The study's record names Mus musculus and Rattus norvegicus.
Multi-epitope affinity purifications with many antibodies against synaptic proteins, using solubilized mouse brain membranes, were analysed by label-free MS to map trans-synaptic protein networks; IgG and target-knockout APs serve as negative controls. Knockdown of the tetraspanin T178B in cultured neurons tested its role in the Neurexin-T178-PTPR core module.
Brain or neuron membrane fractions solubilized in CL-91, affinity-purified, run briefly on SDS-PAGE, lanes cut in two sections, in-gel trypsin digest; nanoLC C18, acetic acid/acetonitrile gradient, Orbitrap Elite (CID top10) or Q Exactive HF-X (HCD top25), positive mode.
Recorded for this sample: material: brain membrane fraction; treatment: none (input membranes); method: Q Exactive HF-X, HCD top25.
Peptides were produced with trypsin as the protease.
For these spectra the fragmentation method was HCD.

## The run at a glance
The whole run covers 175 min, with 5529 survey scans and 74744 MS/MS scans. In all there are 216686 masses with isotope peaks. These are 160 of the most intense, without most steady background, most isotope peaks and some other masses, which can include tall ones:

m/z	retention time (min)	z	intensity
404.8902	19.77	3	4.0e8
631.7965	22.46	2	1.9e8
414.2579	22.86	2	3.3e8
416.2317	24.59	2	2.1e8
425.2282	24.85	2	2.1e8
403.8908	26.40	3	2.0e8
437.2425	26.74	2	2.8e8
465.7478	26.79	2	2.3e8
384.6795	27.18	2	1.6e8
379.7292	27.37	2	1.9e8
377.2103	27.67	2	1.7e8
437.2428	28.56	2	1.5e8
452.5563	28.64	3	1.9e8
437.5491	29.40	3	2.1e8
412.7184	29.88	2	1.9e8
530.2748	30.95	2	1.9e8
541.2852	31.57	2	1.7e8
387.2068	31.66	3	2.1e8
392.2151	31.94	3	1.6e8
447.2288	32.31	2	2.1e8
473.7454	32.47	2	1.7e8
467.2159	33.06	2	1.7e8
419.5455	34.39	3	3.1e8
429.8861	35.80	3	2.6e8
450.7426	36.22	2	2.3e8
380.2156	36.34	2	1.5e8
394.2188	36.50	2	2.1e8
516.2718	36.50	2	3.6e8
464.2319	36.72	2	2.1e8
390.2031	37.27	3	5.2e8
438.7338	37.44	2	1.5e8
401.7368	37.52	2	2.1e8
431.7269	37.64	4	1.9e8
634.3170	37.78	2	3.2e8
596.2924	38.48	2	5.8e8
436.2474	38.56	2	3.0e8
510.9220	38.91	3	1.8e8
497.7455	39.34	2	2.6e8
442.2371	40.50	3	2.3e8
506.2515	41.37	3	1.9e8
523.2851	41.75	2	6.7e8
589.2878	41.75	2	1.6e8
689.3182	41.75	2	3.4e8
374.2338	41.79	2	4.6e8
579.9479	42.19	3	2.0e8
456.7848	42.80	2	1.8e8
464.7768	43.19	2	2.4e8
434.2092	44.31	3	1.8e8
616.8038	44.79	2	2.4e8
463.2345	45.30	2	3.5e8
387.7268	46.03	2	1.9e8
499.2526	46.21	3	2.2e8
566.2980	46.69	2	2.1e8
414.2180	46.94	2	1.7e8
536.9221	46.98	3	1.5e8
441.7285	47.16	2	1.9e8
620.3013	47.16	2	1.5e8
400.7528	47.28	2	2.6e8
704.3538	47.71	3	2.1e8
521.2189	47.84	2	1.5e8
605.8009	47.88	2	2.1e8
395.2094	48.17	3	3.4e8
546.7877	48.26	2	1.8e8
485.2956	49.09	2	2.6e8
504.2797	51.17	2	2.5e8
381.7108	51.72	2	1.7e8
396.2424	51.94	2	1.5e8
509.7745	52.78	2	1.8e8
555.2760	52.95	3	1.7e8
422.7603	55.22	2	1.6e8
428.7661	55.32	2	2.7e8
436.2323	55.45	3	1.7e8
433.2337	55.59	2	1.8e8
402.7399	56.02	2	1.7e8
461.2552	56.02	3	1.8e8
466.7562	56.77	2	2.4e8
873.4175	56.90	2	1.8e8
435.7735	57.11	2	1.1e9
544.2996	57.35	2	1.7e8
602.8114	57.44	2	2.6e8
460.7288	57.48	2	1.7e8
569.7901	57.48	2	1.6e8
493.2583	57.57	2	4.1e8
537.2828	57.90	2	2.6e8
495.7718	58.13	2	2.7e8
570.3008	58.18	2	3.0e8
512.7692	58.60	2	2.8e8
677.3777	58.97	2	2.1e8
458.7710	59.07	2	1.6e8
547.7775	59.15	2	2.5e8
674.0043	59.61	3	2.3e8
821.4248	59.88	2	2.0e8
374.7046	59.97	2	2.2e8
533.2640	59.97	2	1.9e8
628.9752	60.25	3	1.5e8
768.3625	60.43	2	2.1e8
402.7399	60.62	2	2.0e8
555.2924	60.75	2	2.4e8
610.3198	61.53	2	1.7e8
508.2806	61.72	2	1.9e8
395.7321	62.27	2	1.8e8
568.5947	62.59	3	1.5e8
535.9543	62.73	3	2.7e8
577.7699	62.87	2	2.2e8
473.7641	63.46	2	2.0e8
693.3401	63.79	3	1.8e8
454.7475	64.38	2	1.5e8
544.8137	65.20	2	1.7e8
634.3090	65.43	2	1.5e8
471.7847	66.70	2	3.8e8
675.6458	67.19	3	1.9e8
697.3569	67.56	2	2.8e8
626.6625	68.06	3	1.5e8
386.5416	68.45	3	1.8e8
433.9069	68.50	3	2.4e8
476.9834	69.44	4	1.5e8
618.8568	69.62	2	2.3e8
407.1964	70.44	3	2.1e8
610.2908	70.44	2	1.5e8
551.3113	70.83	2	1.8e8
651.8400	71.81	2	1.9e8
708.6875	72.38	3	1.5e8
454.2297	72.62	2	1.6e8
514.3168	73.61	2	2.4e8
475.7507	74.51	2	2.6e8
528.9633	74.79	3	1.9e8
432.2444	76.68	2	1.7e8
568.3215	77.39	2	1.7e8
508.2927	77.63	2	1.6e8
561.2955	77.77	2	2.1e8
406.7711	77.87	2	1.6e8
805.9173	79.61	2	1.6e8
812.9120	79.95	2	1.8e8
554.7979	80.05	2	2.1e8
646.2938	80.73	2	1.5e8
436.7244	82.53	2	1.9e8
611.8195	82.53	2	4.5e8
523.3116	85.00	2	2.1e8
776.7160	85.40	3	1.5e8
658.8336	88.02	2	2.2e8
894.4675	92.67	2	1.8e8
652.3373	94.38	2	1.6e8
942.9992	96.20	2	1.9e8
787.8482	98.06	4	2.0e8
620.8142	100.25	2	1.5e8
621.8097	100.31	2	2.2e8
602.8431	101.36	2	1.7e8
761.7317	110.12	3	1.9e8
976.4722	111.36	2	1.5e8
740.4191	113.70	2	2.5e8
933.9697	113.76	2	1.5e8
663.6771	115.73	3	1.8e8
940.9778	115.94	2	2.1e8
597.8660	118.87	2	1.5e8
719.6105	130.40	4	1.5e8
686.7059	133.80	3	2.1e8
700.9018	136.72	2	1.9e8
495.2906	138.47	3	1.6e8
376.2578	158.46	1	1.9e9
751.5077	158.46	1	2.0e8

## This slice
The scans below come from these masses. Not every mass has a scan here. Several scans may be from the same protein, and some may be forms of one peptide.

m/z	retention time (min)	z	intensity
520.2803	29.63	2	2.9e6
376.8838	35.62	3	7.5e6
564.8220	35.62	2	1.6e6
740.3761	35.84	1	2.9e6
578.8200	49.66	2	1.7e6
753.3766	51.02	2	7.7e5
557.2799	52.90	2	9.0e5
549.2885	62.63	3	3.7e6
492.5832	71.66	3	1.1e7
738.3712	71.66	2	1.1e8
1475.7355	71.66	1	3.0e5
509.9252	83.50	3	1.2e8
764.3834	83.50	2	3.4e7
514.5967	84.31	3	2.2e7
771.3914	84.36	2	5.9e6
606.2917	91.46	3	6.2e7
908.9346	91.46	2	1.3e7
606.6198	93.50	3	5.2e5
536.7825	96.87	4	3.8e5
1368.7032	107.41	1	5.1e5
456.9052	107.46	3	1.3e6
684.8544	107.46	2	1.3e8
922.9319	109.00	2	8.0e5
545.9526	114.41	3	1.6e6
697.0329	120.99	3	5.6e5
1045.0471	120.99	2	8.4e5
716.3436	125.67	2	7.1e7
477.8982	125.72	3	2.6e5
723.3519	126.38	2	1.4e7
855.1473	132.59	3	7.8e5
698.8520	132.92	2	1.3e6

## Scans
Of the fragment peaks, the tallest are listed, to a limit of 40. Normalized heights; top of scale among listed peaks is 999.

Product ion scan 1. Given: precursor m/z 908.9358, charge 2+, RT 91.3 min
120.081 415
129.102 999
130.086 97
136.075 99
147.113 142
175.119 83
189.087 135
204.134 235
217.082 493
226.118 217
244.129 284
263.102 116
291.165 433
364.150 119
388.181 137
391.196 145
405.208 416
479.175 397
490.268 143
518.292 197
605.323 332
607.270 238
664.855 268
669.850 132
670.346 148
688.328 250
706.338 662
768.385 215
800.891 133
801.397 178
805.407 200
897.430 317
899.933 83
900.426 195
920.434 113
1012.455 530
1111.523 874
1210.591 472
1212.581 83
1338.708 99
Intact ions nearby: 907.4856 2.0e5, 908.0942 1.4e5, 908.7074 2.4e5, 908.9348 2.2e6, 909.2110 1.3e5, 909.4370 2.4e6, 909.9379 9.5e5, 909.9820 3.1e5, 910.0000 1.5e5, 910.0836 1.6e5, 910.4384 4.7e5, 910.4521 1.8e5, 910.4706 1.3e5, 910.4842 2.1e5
Peaks accounted for: 120.081 -> immonium F; 129.102 -> y1-H2O; 130.086 -> y1-NH3; 136.075 -> immonium Y; 147.113 -> y1; 189.087 -> a2; 204.134 -> y2; 217.082 -> b2; 244.129 -> DK internal; 263.102 -> DF internal; 291.165 -> y3; 364.150 -> b3; 388.181 -> y4-NH3; 391.196 -> FDK internal; 405.208 -> y4; 479.175 -> b4; 490.268 -> FDKV internal; 518.292 -> y5; 605.323 -> y6; 607.270 -> b5; 669.850 -> y12 2+; 670.346 -> y12 2+ M+1; 688.328 -> b6-H2O; 706.338 -> b6; 768.385 -> y7; 800.891 -> y14 2+; 801.397 -> y14 2+ M+1; 805.407 -> b7; 897.430 -> y8; 899.933 -> prec-H2O 2+; 900.426 -> prec-NH3 2+; 920.434 -> b8; 1012.455 -> y9; 1111.523 -> y10; 1210.591 -> y11
Rank 1: TDFDKVVDEYSLNSGK
Confidence: 99%

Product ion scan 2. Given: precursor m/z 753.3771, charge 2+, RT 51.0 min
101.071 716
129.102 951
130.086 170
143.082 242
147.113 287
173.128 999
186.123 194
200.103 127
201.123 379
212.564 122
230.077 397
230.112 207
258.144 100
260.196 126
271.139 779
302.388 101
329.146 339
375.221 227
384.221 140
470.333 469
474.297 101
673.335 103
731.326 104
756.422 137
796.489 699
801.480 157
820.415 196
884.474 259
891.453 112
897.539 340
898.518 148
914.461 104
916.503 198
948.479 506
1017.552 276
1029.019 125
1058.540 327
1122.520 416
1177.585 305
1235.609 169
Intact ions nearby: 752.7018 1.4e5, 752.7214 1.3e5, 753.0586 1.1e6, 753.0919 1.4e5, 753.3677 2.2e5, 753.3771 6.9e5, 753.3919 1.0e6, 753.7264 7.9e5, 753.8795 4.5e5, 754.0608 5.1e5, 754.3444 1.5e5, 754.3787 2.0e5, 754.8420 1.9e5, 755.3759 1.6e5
Peaks accounted for: 101.071 -> immonium Q; 129.102 -> y1-H2O; 130.086 -> y1-NH3; 143.082 -> b2; 147.113 -> y1; 258.144 -> y2-H2O; 271.139 -> b3; 375.221 -> y3; 384.221 -> b4; 474.297 -> y4; 673.335 -> y13-H2O 2+; 756.422 -> y8-CH4SO; 820.415 -> y8; 884.474 -> y10-CH4SO; 891.453 -> y9; 948.479 -> y10; 1058.540 -> y11-CH4SO; 1122.520 -> y11; 1235.609 -> y12
Rank 1: AAQLC[+71.0371]GAGM[+15.9949]AAVVEK
Confidence: 90%

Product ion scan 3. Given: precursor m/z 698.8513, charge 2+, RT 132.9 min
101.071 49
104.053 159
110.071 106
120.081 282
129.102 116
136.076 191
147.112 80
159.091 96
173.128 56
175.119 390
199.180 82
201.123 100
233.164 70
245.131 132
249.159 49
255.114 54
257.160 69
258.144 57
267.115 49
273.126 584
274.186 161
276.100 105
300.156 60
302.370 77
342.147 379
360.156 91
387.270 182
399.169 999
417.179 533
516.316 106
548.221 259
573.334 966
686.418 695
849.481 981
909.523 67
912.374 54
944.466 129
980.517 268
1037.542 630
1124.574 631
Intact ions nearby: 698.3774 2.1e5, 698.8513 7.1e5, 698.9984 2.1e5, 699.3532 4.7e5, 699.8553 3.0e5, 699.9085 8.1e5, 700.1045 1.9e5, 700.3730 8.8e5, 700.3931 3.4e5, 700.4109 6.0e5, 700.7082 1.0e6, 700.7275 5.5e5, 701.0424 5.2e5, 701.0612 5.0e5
Peaks accounted for: 104.053 -> immonium M; 136.076 -> immonium Y; 173.128 -> IS-CO internal; 175.119 -> y1; 201.123 -> IS internal; 245.131 -> a2; 255.114 -> b2-H2O; 257.160 -> y2-NH3; 258.144 -> ISG internal; 273.126 -> b2; 274.186 -> y2; 276.100 -> SGM internal; 300.156 -> LGE internal; 342.147 -> b3-H2O; 360.156 -> b3; 387.270 -> y3; 399.169 -> b4-H2O; 417.179 -> b4; 516.316 -> y4; 548.221 -> b5; 573.334 -> y5; 686.418 -> y6; 849.481 -> y7; 980.517 -> y8; 1037.542 -> y9; 1124.574 -> y10
Rank 1: [+27.9949]-MISGMYLGEIVR
Confidence: 90%

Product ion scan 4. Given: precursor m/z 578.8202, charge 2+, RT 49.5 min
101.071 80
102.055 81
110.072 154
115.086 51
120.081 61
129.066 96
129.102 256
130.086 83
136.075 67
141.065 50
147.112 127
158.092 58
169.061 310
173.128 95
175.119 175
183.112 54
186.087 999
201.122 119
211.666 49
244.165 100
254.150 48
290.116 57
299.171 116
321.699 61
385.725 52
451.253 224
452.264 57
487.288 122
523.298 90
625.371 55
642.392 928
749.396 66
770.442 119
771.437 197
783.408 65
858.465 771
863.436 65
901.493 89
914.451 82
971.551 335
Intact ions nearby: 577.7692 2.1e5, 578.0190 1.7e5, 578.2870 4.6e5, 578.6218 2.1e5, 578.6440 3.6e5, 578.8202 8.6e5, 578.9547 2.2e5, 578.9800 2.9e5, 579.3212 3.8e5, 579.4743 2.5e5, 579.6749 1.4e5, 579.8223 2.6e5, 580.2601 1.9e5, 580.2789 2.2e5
Peaks accounted for: 101.071 -> immonium Q; 102.055 -> immonium E; 158.092 -> a2; 169.061 -> b2-NH3; 173.128 -> IS-CO internal; 175.119 -> y1; 183.112 -> IS-H2O internal; 186.087 -> b2; 201.122 -> IS internal; 299.171 -> b3; 321.699 -> y5 2+; 625.371 -> y5-NH3; 642.392 -> y5; 771.437 -> y6; 858.465 -> y7; 971.551 -> y8
Rank 1: GQISEPLK[+27.9949]TR
Confidence: 70%
Runners-up: GQISEPLKT[+27.9949]R, probability 15%
These differ only in where the modification sits.

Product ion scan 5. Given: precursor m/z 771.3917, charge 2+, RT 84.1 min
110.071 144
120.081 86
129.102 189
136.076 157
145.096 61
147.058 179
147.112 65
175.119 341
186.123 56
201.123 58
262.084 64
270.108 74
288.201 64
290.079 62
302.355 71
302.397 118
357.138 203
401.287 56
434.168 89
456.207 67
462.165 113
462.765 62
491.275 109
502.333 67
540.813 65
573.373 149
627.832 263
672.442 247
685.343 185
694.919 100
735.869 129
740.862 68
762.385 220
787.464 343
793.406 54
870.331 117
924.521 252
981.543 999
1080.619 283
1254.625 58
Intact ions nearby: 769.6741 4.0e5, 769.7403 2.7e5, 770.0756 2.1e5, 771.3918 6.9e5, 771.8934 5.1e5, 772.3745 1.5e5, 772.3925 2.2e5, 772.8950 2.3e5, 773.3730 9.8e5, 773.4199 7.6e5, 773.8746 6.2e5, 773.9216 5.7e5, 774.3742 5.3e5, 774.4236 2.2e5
Peaks accounted for: 110.071 -> immonium H; 145.096 -> a2; 175.119 -> y1; 262.084 -> DC[+71.0371]-CO internal; 270.108 -> b3-H2O; 288.201 -> y2; 290.079 -> DC[+71.0371] internal; 401.287 -> y3; 434.168 -> a4; 462.165 -> b4; 462.765 -> y8 2+; 491.275 -> y9 2+; 502.333 -> y4; 540.813 -> y10 2+; 573.373 -> y5; 627.832 -> y11 2+; 672.442 -> y6; 685.343 -> y12 2+; 735.869 -> y13 2+; 762.385 -> prec-H2O 2+; 787.464 -> y7; 870.331 -> b8; 924.521 -> y8; 981.543 -> y9; 1080.619 -> y10
Rank 1: ATDC[+71.0371]VGHDVATLLR
Confidence: 90%

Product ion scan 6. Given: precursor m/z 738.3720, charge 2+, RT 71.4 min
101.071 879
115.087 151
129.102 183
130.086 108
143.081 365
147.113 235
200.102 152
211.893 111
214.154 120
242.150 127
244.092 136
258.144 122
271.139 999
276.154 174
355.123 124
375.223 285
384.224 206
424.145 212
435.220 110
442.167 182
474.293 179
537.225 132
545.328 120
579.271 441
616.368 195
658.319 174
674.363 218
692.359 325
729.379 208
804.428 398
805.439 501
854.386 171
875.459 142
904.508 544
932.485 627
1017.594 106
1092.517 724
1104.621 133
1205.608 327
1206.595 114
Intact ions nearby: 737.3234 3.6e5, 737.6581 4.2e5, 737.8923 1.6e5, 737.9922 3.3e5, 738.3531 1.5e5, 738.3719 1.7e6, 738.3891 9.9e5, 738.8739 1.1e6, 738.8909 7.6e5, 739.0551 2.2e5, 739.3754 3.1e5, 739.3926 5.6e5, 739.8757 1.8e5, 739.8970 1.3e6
Compared with scan 2, this peptide measures about 30.01 Da lighter. Recurring here: scan 2's b2, b3, b4, y1, y3 and y4. Moved by the same mass: scan 2's y11 to 1092.517, y12 to 1205.608.
Peaks accounted for: 101.071 -> immonium Q; 115.087 -> a2; 129.102 -> y1-H2O; 130.086 -> y1-NH3; 143.081 -> b2; 147.113 -> y1; 200.102 -> AQ internal; 214.154 -> QL-CO internal; 242.150 -> QL internal; 258.144 -> y2-H2O; 271.139 -> b3; 276.154 -> y2; 375.223 -> y3; 384.224 -> b4; 474.293 -> y4; 545.328 -> y5; 616.368 -> y6; 804.428 -> y8; 875.459 -> y9; 932.485 -> y10; 1092.517 -> y11; 1205.608 -> y12; 1206.595 -> y12 M+1
Rank 1: AAQLC[+57.0215]GAGMAAVVEK
Confidence: 99%
Apparently also in the isolation window: QDQSIVLLGSSGSGK (2+), giving 244.092 -> b2; 435.220 -> y5; 579.271 -> y7; 692.359 -> y8; 805.439 -> y9; 904.508 -> y10; 1017.594 -> y11; 1104.621 -> y12

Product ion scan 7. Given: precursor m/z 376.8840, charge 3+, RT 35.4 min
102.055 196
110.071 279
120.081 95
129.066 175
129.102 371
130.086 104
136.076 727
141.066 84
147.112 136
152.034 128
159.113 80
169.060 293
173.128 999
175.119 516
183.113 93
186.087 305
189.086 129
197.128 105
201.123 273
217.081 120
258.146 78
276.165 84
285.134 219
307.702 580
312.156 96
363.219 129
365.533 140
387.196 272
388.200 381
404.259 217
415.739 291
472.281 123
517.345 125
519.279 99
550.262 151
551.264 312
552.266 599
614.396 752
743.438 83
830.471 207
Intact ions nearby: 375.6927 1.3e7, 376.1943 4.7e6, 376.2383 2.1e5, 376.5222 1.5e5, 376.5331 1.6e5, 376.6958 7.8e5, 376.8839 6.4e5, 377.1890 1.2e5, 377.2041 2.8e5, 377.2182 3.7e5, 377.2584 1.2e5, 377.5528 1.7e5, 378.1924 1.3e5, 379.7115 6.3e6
Peaks accounted for: 102.055 -> immonium E; 169.060 -> b2-NH3; 175.119 -> y1; 186.087 -> b2; 276.165 -> y2; 307.702 -> y5 2+; 363.219 -> y6-H2O 2+; 404.259 -> y3; 415.739 -> y7 2+; 472.281 -> y8 2+; 517.345 -> y4; 614.396 -> y5; 743.438 -> y6; 830.471 -> y7
Rank 1: GQISEPLKTR
Confidence: 99%

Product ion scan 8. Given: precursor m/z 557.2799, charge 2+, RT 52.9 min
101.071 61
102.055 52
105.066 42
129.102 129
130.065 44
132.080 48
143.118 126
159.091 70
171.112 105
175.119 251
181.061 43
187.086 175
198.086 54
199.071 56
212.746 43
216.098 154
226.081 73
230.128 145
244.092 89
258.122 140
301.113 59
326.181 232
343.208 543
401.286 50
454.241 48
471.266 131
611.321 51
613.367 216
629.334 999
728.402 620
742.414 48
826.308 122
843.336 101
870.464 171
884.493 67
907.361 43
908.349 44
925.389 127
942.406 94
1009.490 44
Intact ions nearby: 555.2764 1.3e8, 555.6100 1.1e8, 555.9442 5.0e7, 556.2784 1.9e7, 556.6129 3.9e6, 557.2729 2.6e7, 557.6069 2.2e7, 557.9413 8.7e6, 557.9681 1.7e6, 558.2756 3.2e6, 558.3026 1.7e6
Peaks accounted for: 102.055 -> immonium E; 175.119 -> y1; 216.098 -> a2; 226.081 -> b2-H2O; 244.092 -> b2; 301.113 -> b3; 401.286 -> y3; 613.367 -> y5; 742.414 -> y6; 870.464 -> y8
Rank 1: NEGAEPDLIR
Confidence: 95%

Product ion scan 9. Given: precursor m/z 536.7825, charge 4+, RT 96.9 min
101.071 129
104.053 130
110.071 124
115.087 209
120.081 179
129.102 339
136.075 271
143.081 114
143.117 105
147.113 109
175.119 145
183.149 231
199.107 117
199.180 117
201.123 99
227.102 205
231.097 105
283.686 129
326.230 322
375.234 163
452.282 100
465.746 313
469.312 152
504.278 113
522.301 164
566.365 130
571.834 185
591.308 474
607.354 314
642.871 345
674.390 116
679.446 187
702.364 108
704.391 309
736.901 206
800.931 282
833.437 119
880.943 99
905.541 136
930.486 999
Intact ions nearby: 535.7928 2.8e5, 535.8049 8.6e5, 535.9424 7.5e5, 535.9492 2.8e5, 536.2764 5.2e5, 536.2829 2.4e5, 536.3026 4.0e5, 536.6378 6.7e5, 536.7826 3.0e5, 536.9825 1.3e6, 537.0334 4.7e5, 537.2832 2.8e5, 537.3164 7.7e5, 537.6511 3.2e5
Peaks accounted for: 101.071 -> immonium Q; 104.053 -> immonium M; 115.087 -> a2; 143.081 -> b2; 175.119 -> y1; 522.301 -> y8 2+; 571.834 -> y9 2+; 607.354 -> y10 2+; 642.871 -> y11 2+; 736.901 -> y13 2+; 800.931 -> y15 2+; 880.943 -> y16 2+
Rank 1: AAQLC[+57.0215]GAGMAAVVEKIRENR
Confidence: 90%
Apparently also in the isolation window: LKVQPIPELSELSR (3+), giving 375.234 -> y3; 469.312 -> b4; 504.278 -> y4; 566.365 -> b5; 591.308 -> y5; 679.446 -> b6; 704.391 -> y6; 833.437 -> y7; 905.541 -> b8; 930.486 -> y8

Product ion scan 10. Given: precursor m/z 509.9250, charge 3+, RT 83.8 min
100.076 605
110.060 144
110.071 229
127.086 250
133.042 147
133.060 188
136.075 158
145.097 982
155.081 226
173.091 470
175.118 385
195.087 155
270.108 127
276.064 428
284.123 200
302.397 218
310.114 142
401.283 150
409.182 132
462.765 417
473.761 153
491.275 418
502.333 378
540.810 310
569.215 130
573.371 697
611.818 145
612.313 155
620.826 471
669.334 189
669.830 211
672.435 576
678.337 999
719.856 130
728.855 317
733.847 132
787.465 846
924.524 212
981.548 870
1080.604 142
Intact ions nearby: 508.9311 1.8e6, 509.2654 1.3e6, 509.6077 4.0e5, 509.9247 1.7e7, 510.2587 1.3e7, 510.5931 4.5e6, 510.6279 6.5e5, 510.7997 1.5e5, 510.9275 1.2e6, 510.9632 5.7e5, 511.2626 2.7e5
Compared with scan 5, the neutral mass is about 14.02 Da lighter. Recurring here: that scan's y6, y7, y8, y8 2+, y9, y9 2+, y10 and y10 2+. Shifted by that mass, divided by the ion's charge: scan 5's y11 2+ to 620.826, y12 2+ to 678.337, y13 2+ to 728.855.
Peaks accounted for: 110.071 -> immonium H; 133.042 -> immonium C(cam); 145.097 -> a2; 155.081 -> b2-H2O; 173.091 -> b2; 175.118 -> y1; 195.087 -> GH internal; 270.108 -> b3-H2O; 276.064 -> DC[+57.0215] internal; 310.114 -> GHD internal; 401.283 -> y3; 409.182 -> VGHD internal; 462.765 -> y8 2+; 491.275 -> y9 2+; 502.333 -> y4; 540.810 -> y10 2+; 573.371 -> y5; 611.818 -> y11-H2O 2+; 612.313 -> y11-NH3 2+; 620.826 -> y11 2+; 669.334 -> y12-H2O 2+; 669.830 -> y12-NH3 2+; 672.435 -> y6; 678.337 -> y12 2+; 719.856 -> y13-H2O 2+; 728.855 -> y13 2+; 787.465 -> y7; 924.524 -> y8; 981.548 -> y9; 1080.604 -> y10
Rank 1: ATDC[+57.0215]VGHDVATLLR
Confidence: 99%

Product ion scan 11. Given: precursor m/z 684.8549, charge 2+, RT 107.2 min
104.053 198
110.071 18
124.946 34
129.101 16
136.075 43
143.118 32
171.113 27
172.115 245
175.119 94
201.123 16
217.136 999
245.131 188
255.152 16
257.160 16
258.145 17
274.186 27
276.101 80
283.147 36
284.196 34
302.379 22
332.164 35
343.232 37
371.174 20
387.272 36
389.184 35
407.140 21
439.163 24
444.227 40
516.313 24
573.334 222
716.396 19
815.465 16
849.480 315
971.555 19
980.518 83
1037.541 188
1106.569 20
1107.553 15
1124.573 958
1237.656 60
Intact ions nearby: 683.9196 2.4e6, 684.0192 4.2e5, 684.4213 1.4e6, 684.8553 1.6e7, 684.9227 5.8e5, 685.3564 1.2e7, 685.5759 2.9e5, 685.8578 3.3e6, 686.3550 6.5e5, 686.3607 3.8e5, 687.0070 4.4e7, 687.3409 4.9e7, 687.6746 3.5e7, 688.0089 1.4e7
Against scan 3, the neutral mass is about 27.99 Da lighter. The peaks in common include scan 3's y2, y3, y4, y5, y7, y8, y9 and y10. Moved by the same mass: that scan's b2 to 245.131, b3 to 332.164, b4 to 389.184.
Peaks accounted for: 104.053 -> immonium M; 136.075 -> immonium Y; 143.118 -> LG-CO internal; 171.113 -> LG internal; 175.119 -> y1; 201.123 -> IS internal; 217.136 -> a2; 245.131 -> b2; 257.160 -> y2-NH3; 258.145 -> ISG internal; 274.186 -> y2; 276.101 -> SGM internal; 332.164 -> b3; 371.174 -> b4-H2O; 387.272 -> y3; 389.184 -> b4; 439.163 -> SGMY internal; 516.313 -> y4; 573.334 -> y5; 849.480 -> y7; 980.518 -> y8; 1037.541 -> y9; 1106.569 -> y10-H2O; 1107.553 -> y10-NH3; 1124.573 -> y10; 1237.656 -> y11
Rank 1: MISGMYLGEIVR
Confidence: 99%

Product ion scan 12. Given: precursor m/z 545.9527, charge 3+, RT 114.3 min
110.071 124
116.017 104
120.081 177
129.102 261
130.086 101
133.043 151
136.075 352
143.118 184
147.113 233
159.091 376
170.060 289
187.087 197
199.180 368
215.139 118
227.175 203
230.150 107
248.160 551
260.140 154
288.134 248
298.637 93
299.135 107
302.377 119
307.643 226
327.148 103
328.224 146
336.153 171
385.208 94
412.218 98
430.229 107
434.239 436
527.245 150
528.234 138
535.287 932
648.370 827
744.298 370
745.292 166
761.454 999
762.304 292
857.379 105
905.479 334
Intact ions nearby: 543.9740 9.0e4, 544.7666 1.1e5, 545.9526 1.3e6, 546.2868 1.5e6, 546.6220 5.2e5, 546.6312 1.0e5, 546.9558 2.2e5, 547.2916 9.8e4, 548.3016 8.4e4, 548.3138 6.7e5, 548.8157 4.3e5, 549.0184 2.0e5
Peaks accounted for: 129.102 -> y1-H2O; 130.086 -> y1-NH3; 133.043 -> immonium C(cam); 147.113 -> y1; 159.091 -> immonium W; 199.180 -> IL-CO internal; 215.139 -> IT internal; 227.175 -> IL internal; 230.150 -> y2-H2O; 248.160 -> y2; 260.140 -> TW-CO internal; 288.134 -> TW internal; 299.135 -> b3-H2O; 328.224 -> LIT internal; 412.218 -> b4-H2O; 430.229 -> b4; 434.239 -> y3; 527.245 -> b5-H2O; 528.234 -> b5-NH3; 535.287 -> y4; 648.370 -> y5; 744.298 -> b7-H2O; 745.292 -> b7-H2O M+1; 761.454 -> y6; 762.304 -> b7; 857.379 -> b8-H2O
Rank 1: QTSLDC[+57.0215]GILITWTK
Confidence: 99%

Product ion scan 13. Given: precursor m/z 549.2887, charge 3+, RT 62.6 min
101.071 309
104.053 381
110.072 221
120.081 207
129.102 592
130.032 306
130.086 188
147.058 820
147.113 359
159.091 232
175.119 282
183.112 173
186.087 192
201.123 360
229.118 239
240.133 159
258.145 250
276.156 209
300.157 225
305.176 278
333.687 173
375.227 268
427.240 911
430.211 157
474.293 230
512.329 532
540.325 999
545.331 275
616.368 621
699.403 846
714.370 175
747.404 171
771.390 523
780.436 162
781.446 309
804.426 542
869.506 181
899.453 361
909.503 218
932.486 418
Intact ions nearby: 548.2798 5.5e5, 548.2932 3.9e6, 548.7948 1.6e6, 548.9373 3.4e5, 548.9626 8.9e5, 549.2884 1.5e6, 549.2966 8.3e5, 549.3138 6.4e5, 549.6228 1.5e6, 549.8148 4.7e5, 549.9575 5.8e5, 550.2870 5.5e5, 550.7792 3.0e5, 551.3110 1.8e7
Against scan 2, the neutral mass is about 140.10 Da heavier. The peaks in common include that scan's y1, y3 and y4.
Peaks accounted for: 101.071 -> immonium Q; 104.053 -> immonium M; 129.102 -> y1-H2O; 130.086 -> y1-NH3; 147.113 -> y1; 186.087 -> GAG internal; 201.123 -> VE-CO internal; 229.118 -> VE internal; 258.145 -> y2-H2O; 276.156 -> y2; 375.227 -> y3; 427.240 -> b4; 474.293 -> y4; 512.329 -> a5; 540.325 -> b5; 545.331 -> y5; 616.368 -> y6; 714.370 -> b6; 747.404 -> y7; 771.390 -> b7; 804.426 -> y8; 899.453 -> b9; 932.486 -> y10
Rank 1: RAAQLC[+71.0371]GAGMAAVVEK
Confidence: 90%

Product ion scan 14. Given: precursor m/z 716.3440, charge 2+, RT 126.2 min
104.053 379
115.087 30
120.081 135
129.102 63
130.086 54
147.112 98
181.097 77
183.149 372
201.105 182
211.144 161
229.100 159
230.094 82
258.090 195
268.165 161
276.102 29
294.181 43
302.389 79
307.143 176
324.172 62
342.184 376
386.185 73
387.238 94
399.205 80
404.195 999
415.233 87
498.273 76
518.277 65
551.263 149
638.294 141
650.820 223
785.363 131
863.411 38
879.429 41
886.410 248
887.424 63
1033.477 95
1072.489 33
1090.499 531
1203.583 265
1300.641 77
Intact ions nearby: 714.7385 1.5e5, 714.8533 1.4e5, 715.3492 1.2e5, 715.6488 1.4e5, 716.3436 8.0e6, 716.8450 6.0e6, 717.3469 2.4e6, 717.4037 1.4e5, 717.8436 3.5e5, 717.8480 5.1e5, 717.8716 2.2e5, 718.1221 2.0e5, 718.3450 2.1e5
Peaks accounted for: 104.053 -> immonium M; 120.081 -> immonium F; 129.102 -> y1-H2O; 130.086 -> y1-NH3; 147.112 -> y1; 183.149 -> PL-CO internal; 201.105 -> a2; 211.144 -> PL internal; 229.100 -> b2; 230.094 -> PC[+57.0215]-CO internal; 258.090 -> PC[+57.0215] internal; 268.165 -> PLG internal; 307.143 -> y2; 324.172 -> b3-H2O; 342.184 -> b3; 386.185 -> y3-H2O; 399.205 -> b4; 404.195 -> y3; 415.233 -> PLGF internal; 551.263 -> y4; 638.294 -> y5; 650.820 -> y11 2+; 785.363 -> y6; 863.411 -> b8-H2O; 886.410 -> y7; 887.424 -> y7 M+1; 1033.477 -> y8; 1072.489 -> y9-H2O; 1090.499 -> y9; 1203.583 -> y10; 1300.641 -> y11
Rank 1: MPLGFTFSFPC[+57.0215]K
Confidence: 99%

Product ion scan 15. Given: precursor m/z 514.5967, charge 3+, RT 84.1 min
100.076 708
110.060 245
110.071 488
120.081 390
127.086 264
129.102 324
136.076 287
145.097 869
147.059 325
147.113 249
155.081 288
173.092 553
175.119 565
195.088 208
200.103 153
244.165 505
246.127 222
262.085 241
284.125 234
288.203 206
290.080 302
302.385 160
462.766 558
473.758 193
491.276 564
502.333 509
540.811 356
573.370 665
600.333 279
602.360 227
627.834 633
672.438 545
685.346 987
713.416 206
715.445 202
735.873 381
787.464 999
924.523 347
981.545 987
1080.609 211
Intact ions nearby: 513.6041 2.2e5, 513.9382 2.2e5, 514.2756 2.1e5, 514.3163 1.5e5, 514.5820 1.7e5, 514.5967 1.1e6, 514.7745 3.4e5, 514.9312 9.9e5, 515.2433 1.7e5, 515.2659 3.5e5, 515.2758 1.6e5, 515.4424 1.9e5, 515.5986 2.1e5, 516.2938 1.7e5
Peaks accounted for: no assignments
Rank 1: unassigned

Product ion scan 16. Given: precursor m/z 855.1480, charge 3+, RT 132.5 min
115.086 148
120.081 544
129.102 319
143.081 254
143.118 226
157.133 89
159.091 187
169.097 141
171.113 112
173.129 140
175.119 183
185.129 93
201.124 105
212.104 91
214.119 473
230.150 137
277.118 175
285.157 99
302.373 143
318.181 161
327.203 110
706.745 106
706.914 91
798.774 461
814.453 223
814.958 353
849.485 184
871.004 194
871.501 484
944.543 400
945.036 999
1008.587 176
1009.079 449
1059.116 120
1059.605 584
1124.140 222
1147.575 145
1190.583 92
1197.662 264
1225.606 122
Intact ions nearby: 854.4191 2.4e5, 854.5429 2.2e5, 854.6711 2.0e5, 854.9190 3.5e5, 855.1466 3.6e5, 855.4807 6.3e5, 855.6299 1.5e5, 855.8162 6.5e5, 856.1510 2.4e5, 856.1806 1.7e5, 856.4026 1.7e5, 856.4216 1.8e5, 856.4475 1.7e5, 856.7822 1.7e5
Peaks accounted for: 120.081 -> immonium F; 143.118 -> a2; 171.113 -> b2; 175.119 -> y1; 318.181 -> b3; 706.914 -> y12 2+; 814.453 -> y14 2+; 814.958 -> y14 2+ M+1; 849.485 -> prec-NH3 3+; 871.004 -> y15 2+; 944.543 -> y16 2+; 1008.587 -> y17 2+; 1059.116 -> y18 2+
Rank 1: GIFETKFLSQIESDRLALLQVR
Confidence: 90%

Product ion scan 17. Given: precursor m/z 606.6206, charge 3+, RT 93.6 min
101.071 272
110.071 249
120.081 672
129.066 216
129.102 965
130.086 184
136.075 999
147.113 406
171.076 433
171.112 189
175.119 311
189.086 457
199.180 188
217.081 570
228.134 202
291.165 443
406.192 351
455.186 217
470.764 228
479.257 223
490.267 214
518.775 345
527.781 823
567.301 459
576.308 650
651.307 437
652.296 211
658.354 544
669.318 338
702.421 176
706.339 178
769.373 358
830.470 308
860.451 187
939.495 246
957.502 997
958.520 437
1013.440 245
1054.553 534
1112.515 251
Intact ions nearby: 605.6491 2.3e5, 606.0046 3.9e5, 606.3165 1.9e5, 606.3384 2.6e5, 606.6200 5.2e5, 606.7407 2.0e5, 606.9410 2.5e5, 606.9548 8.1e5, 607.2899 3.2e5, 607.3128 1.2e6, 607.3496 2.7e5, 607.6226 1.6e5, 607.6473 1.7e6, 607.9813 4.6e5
Against scan 1, this peptide measures about 0.98 Da heavier. Shared peaks include that scan's b2, b6, y1 and y3. Moved by the same mass: scan 1's y4 to 406.192, y7 to 769.373, y9 to 1013.440, y10 to 1112.515.
Peaks accounted for: 120.081 -> immonium F; 129.102 -> y1-H2O; 130.086 -> y1-NH3; 136.075 -> immonium Y; 147.113 -> y1; 189.086 -> a2; 217.081 -> b2; 291.165 -> y3; 406.192 -> y4; 490.267 -> FDKV internal; 706.339 -> b6; 769.373 -> y7; 1013.440 -> y9; 1112.515 -> y10
Rank 1: TDFDKVVDEYSLN[+0.9840]SGK
Confidence: 90%

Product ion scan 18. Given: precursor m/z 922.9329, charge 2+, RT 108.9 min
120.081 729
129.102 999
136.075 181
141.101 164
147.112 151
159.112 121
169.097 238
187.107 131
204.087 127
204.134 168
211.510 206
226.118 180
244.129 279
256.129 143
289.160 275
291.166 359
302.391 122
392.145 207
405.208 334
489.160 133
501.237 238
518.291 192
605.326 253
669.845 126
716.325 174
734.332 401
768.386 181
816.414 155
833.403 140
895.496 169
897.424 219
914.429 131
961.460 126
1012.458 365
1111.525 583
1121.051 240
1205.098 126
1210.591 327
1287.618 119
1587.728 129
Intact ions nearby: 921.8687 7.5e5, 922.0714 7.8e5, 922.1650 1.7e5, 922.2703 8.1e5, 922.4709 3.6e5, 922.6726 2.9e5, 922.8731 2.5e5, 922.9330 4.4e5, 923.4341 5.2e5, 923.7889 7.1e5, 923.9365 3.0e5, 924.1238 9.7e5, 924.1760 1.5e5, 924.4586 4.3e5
Against scan 1, the neutral mass is about 27.99 Da heavier. Recurring here: that scan's y5, y6, y7, y8, y9, y10, y11 and y12 2+. Moved by the same mass: scan 1's b3 to 392.145, b6 to 734.332, b7 to 833.403.
Peaks accounted for: 120.081 -> immonium F; 129.102 -> y1-H2O; 136.075 -> immonium Y; 147.112 -> y1; 187.107 -> y2-NH3; 204.134 -> y2; 244.129 -> DK internal; 291.166 -> y3; 392.145 -> b3; 405.208 -> y4; 489.160 -> b4-H2O; 518.291 -> y5; 605.326 -> y6; 669.845 -> y12 2+; 716.325 -> b6-H2O; 734.332 -> b6; 768.386 -> y7; 833.403 -> b7; 897.424 -> y8; 1012.458 -> y9; 1111.525 -> y10; 1210.591 -> y11
Rank 1: [+27.9949]-TDFDKVVDEYSLNSGK
Confidence: 85%

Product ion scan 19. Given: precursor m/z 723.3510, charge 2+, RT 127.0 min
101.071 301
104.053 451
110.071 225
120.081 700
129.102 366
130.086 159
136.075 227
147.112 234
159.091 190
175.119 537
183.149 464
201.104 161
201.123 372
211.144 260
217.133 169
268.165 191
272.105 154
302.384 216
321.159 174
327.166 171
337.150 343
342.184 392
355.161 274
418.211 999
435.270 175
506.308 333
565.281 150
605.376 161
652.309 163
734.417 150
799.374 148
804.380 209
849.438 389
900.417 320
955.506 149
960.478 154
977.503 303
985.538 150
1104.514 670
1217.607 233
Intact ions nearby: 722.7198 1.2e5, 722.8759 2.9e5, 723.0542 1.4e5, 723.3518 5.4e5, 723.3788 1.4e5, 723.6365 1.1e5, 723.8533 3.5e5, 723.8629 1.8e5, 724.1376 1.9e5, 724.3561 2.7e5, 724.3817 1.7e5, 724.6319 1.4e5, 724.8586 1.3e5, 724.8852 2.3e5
Against scan 14, this peptide measures about 14.01 Da heavier. The peaks in common include that scan's b3 and y1. Moved by the same mass: that scan's y2 to 321.159, y3 to 418.211, y4 to 565.281, y5 to 652.309, y6 to 799.374.
Peaks accounted for: 104.053 -> immonium M; 120.081 -> immonium F; 129.102 -> y1-H2O; 130.086 -> y1-NH3; 147.112 -> y1; 183.149 -> PL-CO internal; 201.104 -> a2; 211.144 -> PL internal; 268.165 -> PLG internal; 272.105 -> PC[+71.0371] internal; 321.159 -> y2; 342.184 -> b3; 418.211 -> y3; 565.281 -> y4; 652.309 -> y5; 799.374 -> y6; 900.417 -> y7; 1104.514 -> y9; 1217.607 -> y10
Rank 1: MPLGFTFSFPC[+71.0371]K
Confidence: 90%

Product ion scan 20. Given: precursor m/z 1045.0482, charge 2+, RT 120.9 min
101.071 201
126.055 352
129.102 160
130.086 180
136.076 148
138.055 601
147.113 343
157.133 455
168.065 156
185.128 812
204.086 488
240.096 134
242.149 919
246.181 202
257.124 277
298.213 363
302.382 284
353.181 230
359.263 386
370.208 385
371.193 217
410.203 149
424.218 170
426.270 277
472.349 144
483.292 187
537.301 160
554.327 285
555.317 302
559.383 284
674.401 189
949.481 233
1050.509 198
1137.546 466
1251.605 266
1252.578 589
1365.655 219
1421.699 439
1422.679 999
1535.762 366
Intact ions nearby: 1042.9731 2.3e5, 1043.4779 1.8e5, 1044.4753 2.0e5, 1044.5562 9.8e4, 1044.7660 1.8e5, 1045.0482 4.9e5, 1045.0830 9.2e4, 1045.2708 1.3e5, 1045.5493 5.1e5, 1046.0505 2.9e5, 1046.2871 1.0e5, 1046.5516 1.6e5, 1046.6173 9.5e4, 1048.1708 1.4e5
Peaks accounted for: 101.071 -> immonium Q; 129.102 -> y1-H2O; 130.086 -> y1-NH3; 147.113 -> y1; 157.133 -> a2; 185.128 -> b2; 242.149 -> LQ internal; 246.181 -> y2; 257.124 -> QQ internal; 298.213 -> b3; 359.263 -> y3; 370.208 -> LQQ internal; 426.270 -> b4; 472.349 -> y4; 483.292 -> ILQQ internal; 537.301 -> b5-NH3; 554.327 -> b5; 559.383 -> y5; 674.401 -> y6; 1050.509 -> y9; 1137.546 -> y10; 1252.578 -> y11; 1365.655 -> y12; 1422.679 -> y13; 1535.762 -> y14
Rank 1: AILQQLGLN[+0.9840]STC[+57.0215]DDSILVK
Confidence: 99%

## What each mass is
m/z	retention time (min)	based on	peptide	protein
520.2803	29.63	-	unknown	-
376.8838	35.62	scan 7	GQISEPLKTR	Hk1
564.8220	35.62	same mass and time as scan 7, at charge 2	GQISEPLKTR	Hk1
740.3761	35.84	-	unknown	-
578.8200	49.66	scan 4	GQISEPLK[+27.9949]TR (site uncertain)	Hk1
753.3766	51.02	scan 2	AAQLC[+71.0371]GAGM[+15.9949]AAVVEK	Hk1
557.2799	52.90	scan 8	NEGAEPDLIR	Stx8
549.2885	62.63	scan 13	RAAQLC[+71.0371]GAGMAAVVEK	Hk1
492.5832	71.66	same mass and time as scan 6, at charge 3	AAQLC[+57.0215]GAGMAAVVEK	Hk1
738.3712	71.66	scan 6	AAQLC[+57.0215]GAGMAAVVEK	Hk1
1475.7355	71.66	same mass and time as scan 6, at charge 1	AAQLC[+57.0215]GAGMAAVVEK	Hk1
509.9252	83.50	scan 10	ATDC[+57.0215]VGHDVATLLR	Hk1
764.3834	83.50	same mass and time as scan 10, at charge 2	ATDC[+57.0215]VGHDVATLLR	Hk1
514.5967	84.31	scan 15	unknown	-
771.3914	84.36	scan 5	ATDC[+71.0371]VGHDVATLLR	Hk1
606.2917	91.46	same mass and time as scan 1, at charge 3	TDFDKVVDEYSLNSGK	Hk1
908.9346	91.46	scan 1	TDFDKVVDEYSLNSGK	Hk1
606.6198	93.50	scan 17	TDFDKVVDEYSLN[+0.9840]SGK	Hk1
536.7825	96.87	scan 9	AAQLC[+57.0215]GAGMAAVVEKIRENR	Hk1
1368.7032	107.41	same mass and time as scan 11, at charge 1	MISGMYLGEIVR	Hk1 (or a close relative)
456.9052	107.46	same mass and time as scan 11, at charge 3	MISGMYLGEIVR	Hk1 (or a close relative)
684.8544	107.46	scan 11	MISGMYLGEIVR	Hk1 (or a close relative)
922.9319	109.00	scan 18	[+27.9949]-TDFDKVVDEYSLNSGK	Hk1
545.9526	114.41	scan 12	QTSLDC[+57.0215]GILITWTK	Hk1
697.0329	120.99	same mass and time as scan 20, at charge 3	AILQQLGLN[+0.9840]STC[+57.0215]DDSILVK	Hk1
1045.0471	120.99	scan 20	AILQQLGLN[+0.9840]STC[+57.0215]DDSILVK	Hk1
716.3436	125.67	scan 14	MPLGFTFSFPC[+57.0215]K	Hk1
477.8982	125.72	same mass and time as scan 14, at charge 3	MPLGFTFSFPC[+57.0215]K	Hk1
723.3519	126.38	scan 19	MPLGFTFSFPC[+71.0371]K	Hk1
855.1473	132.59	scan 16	GIFETKFLSQIESDRLALLQVR	Hk1 (or a close relative)
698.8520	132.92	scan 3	[+27.9949]-MISGMYLGEIVR	Hk1 (or a close relative)

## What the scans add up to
- Scans 1, 2, 3, 4, 5, 6, 7, 9, 10, 11, 12, 13, 14, 16, 17, 18, 19 and 20: 11 peptides of Hexokinase-1 (Hk1, P17710). These scans cover residues 652-677, 681-694, 779-794, 800-811, 826-876 and 885-905 of its 974 residues. 2 of the peptides could also come from a close relative.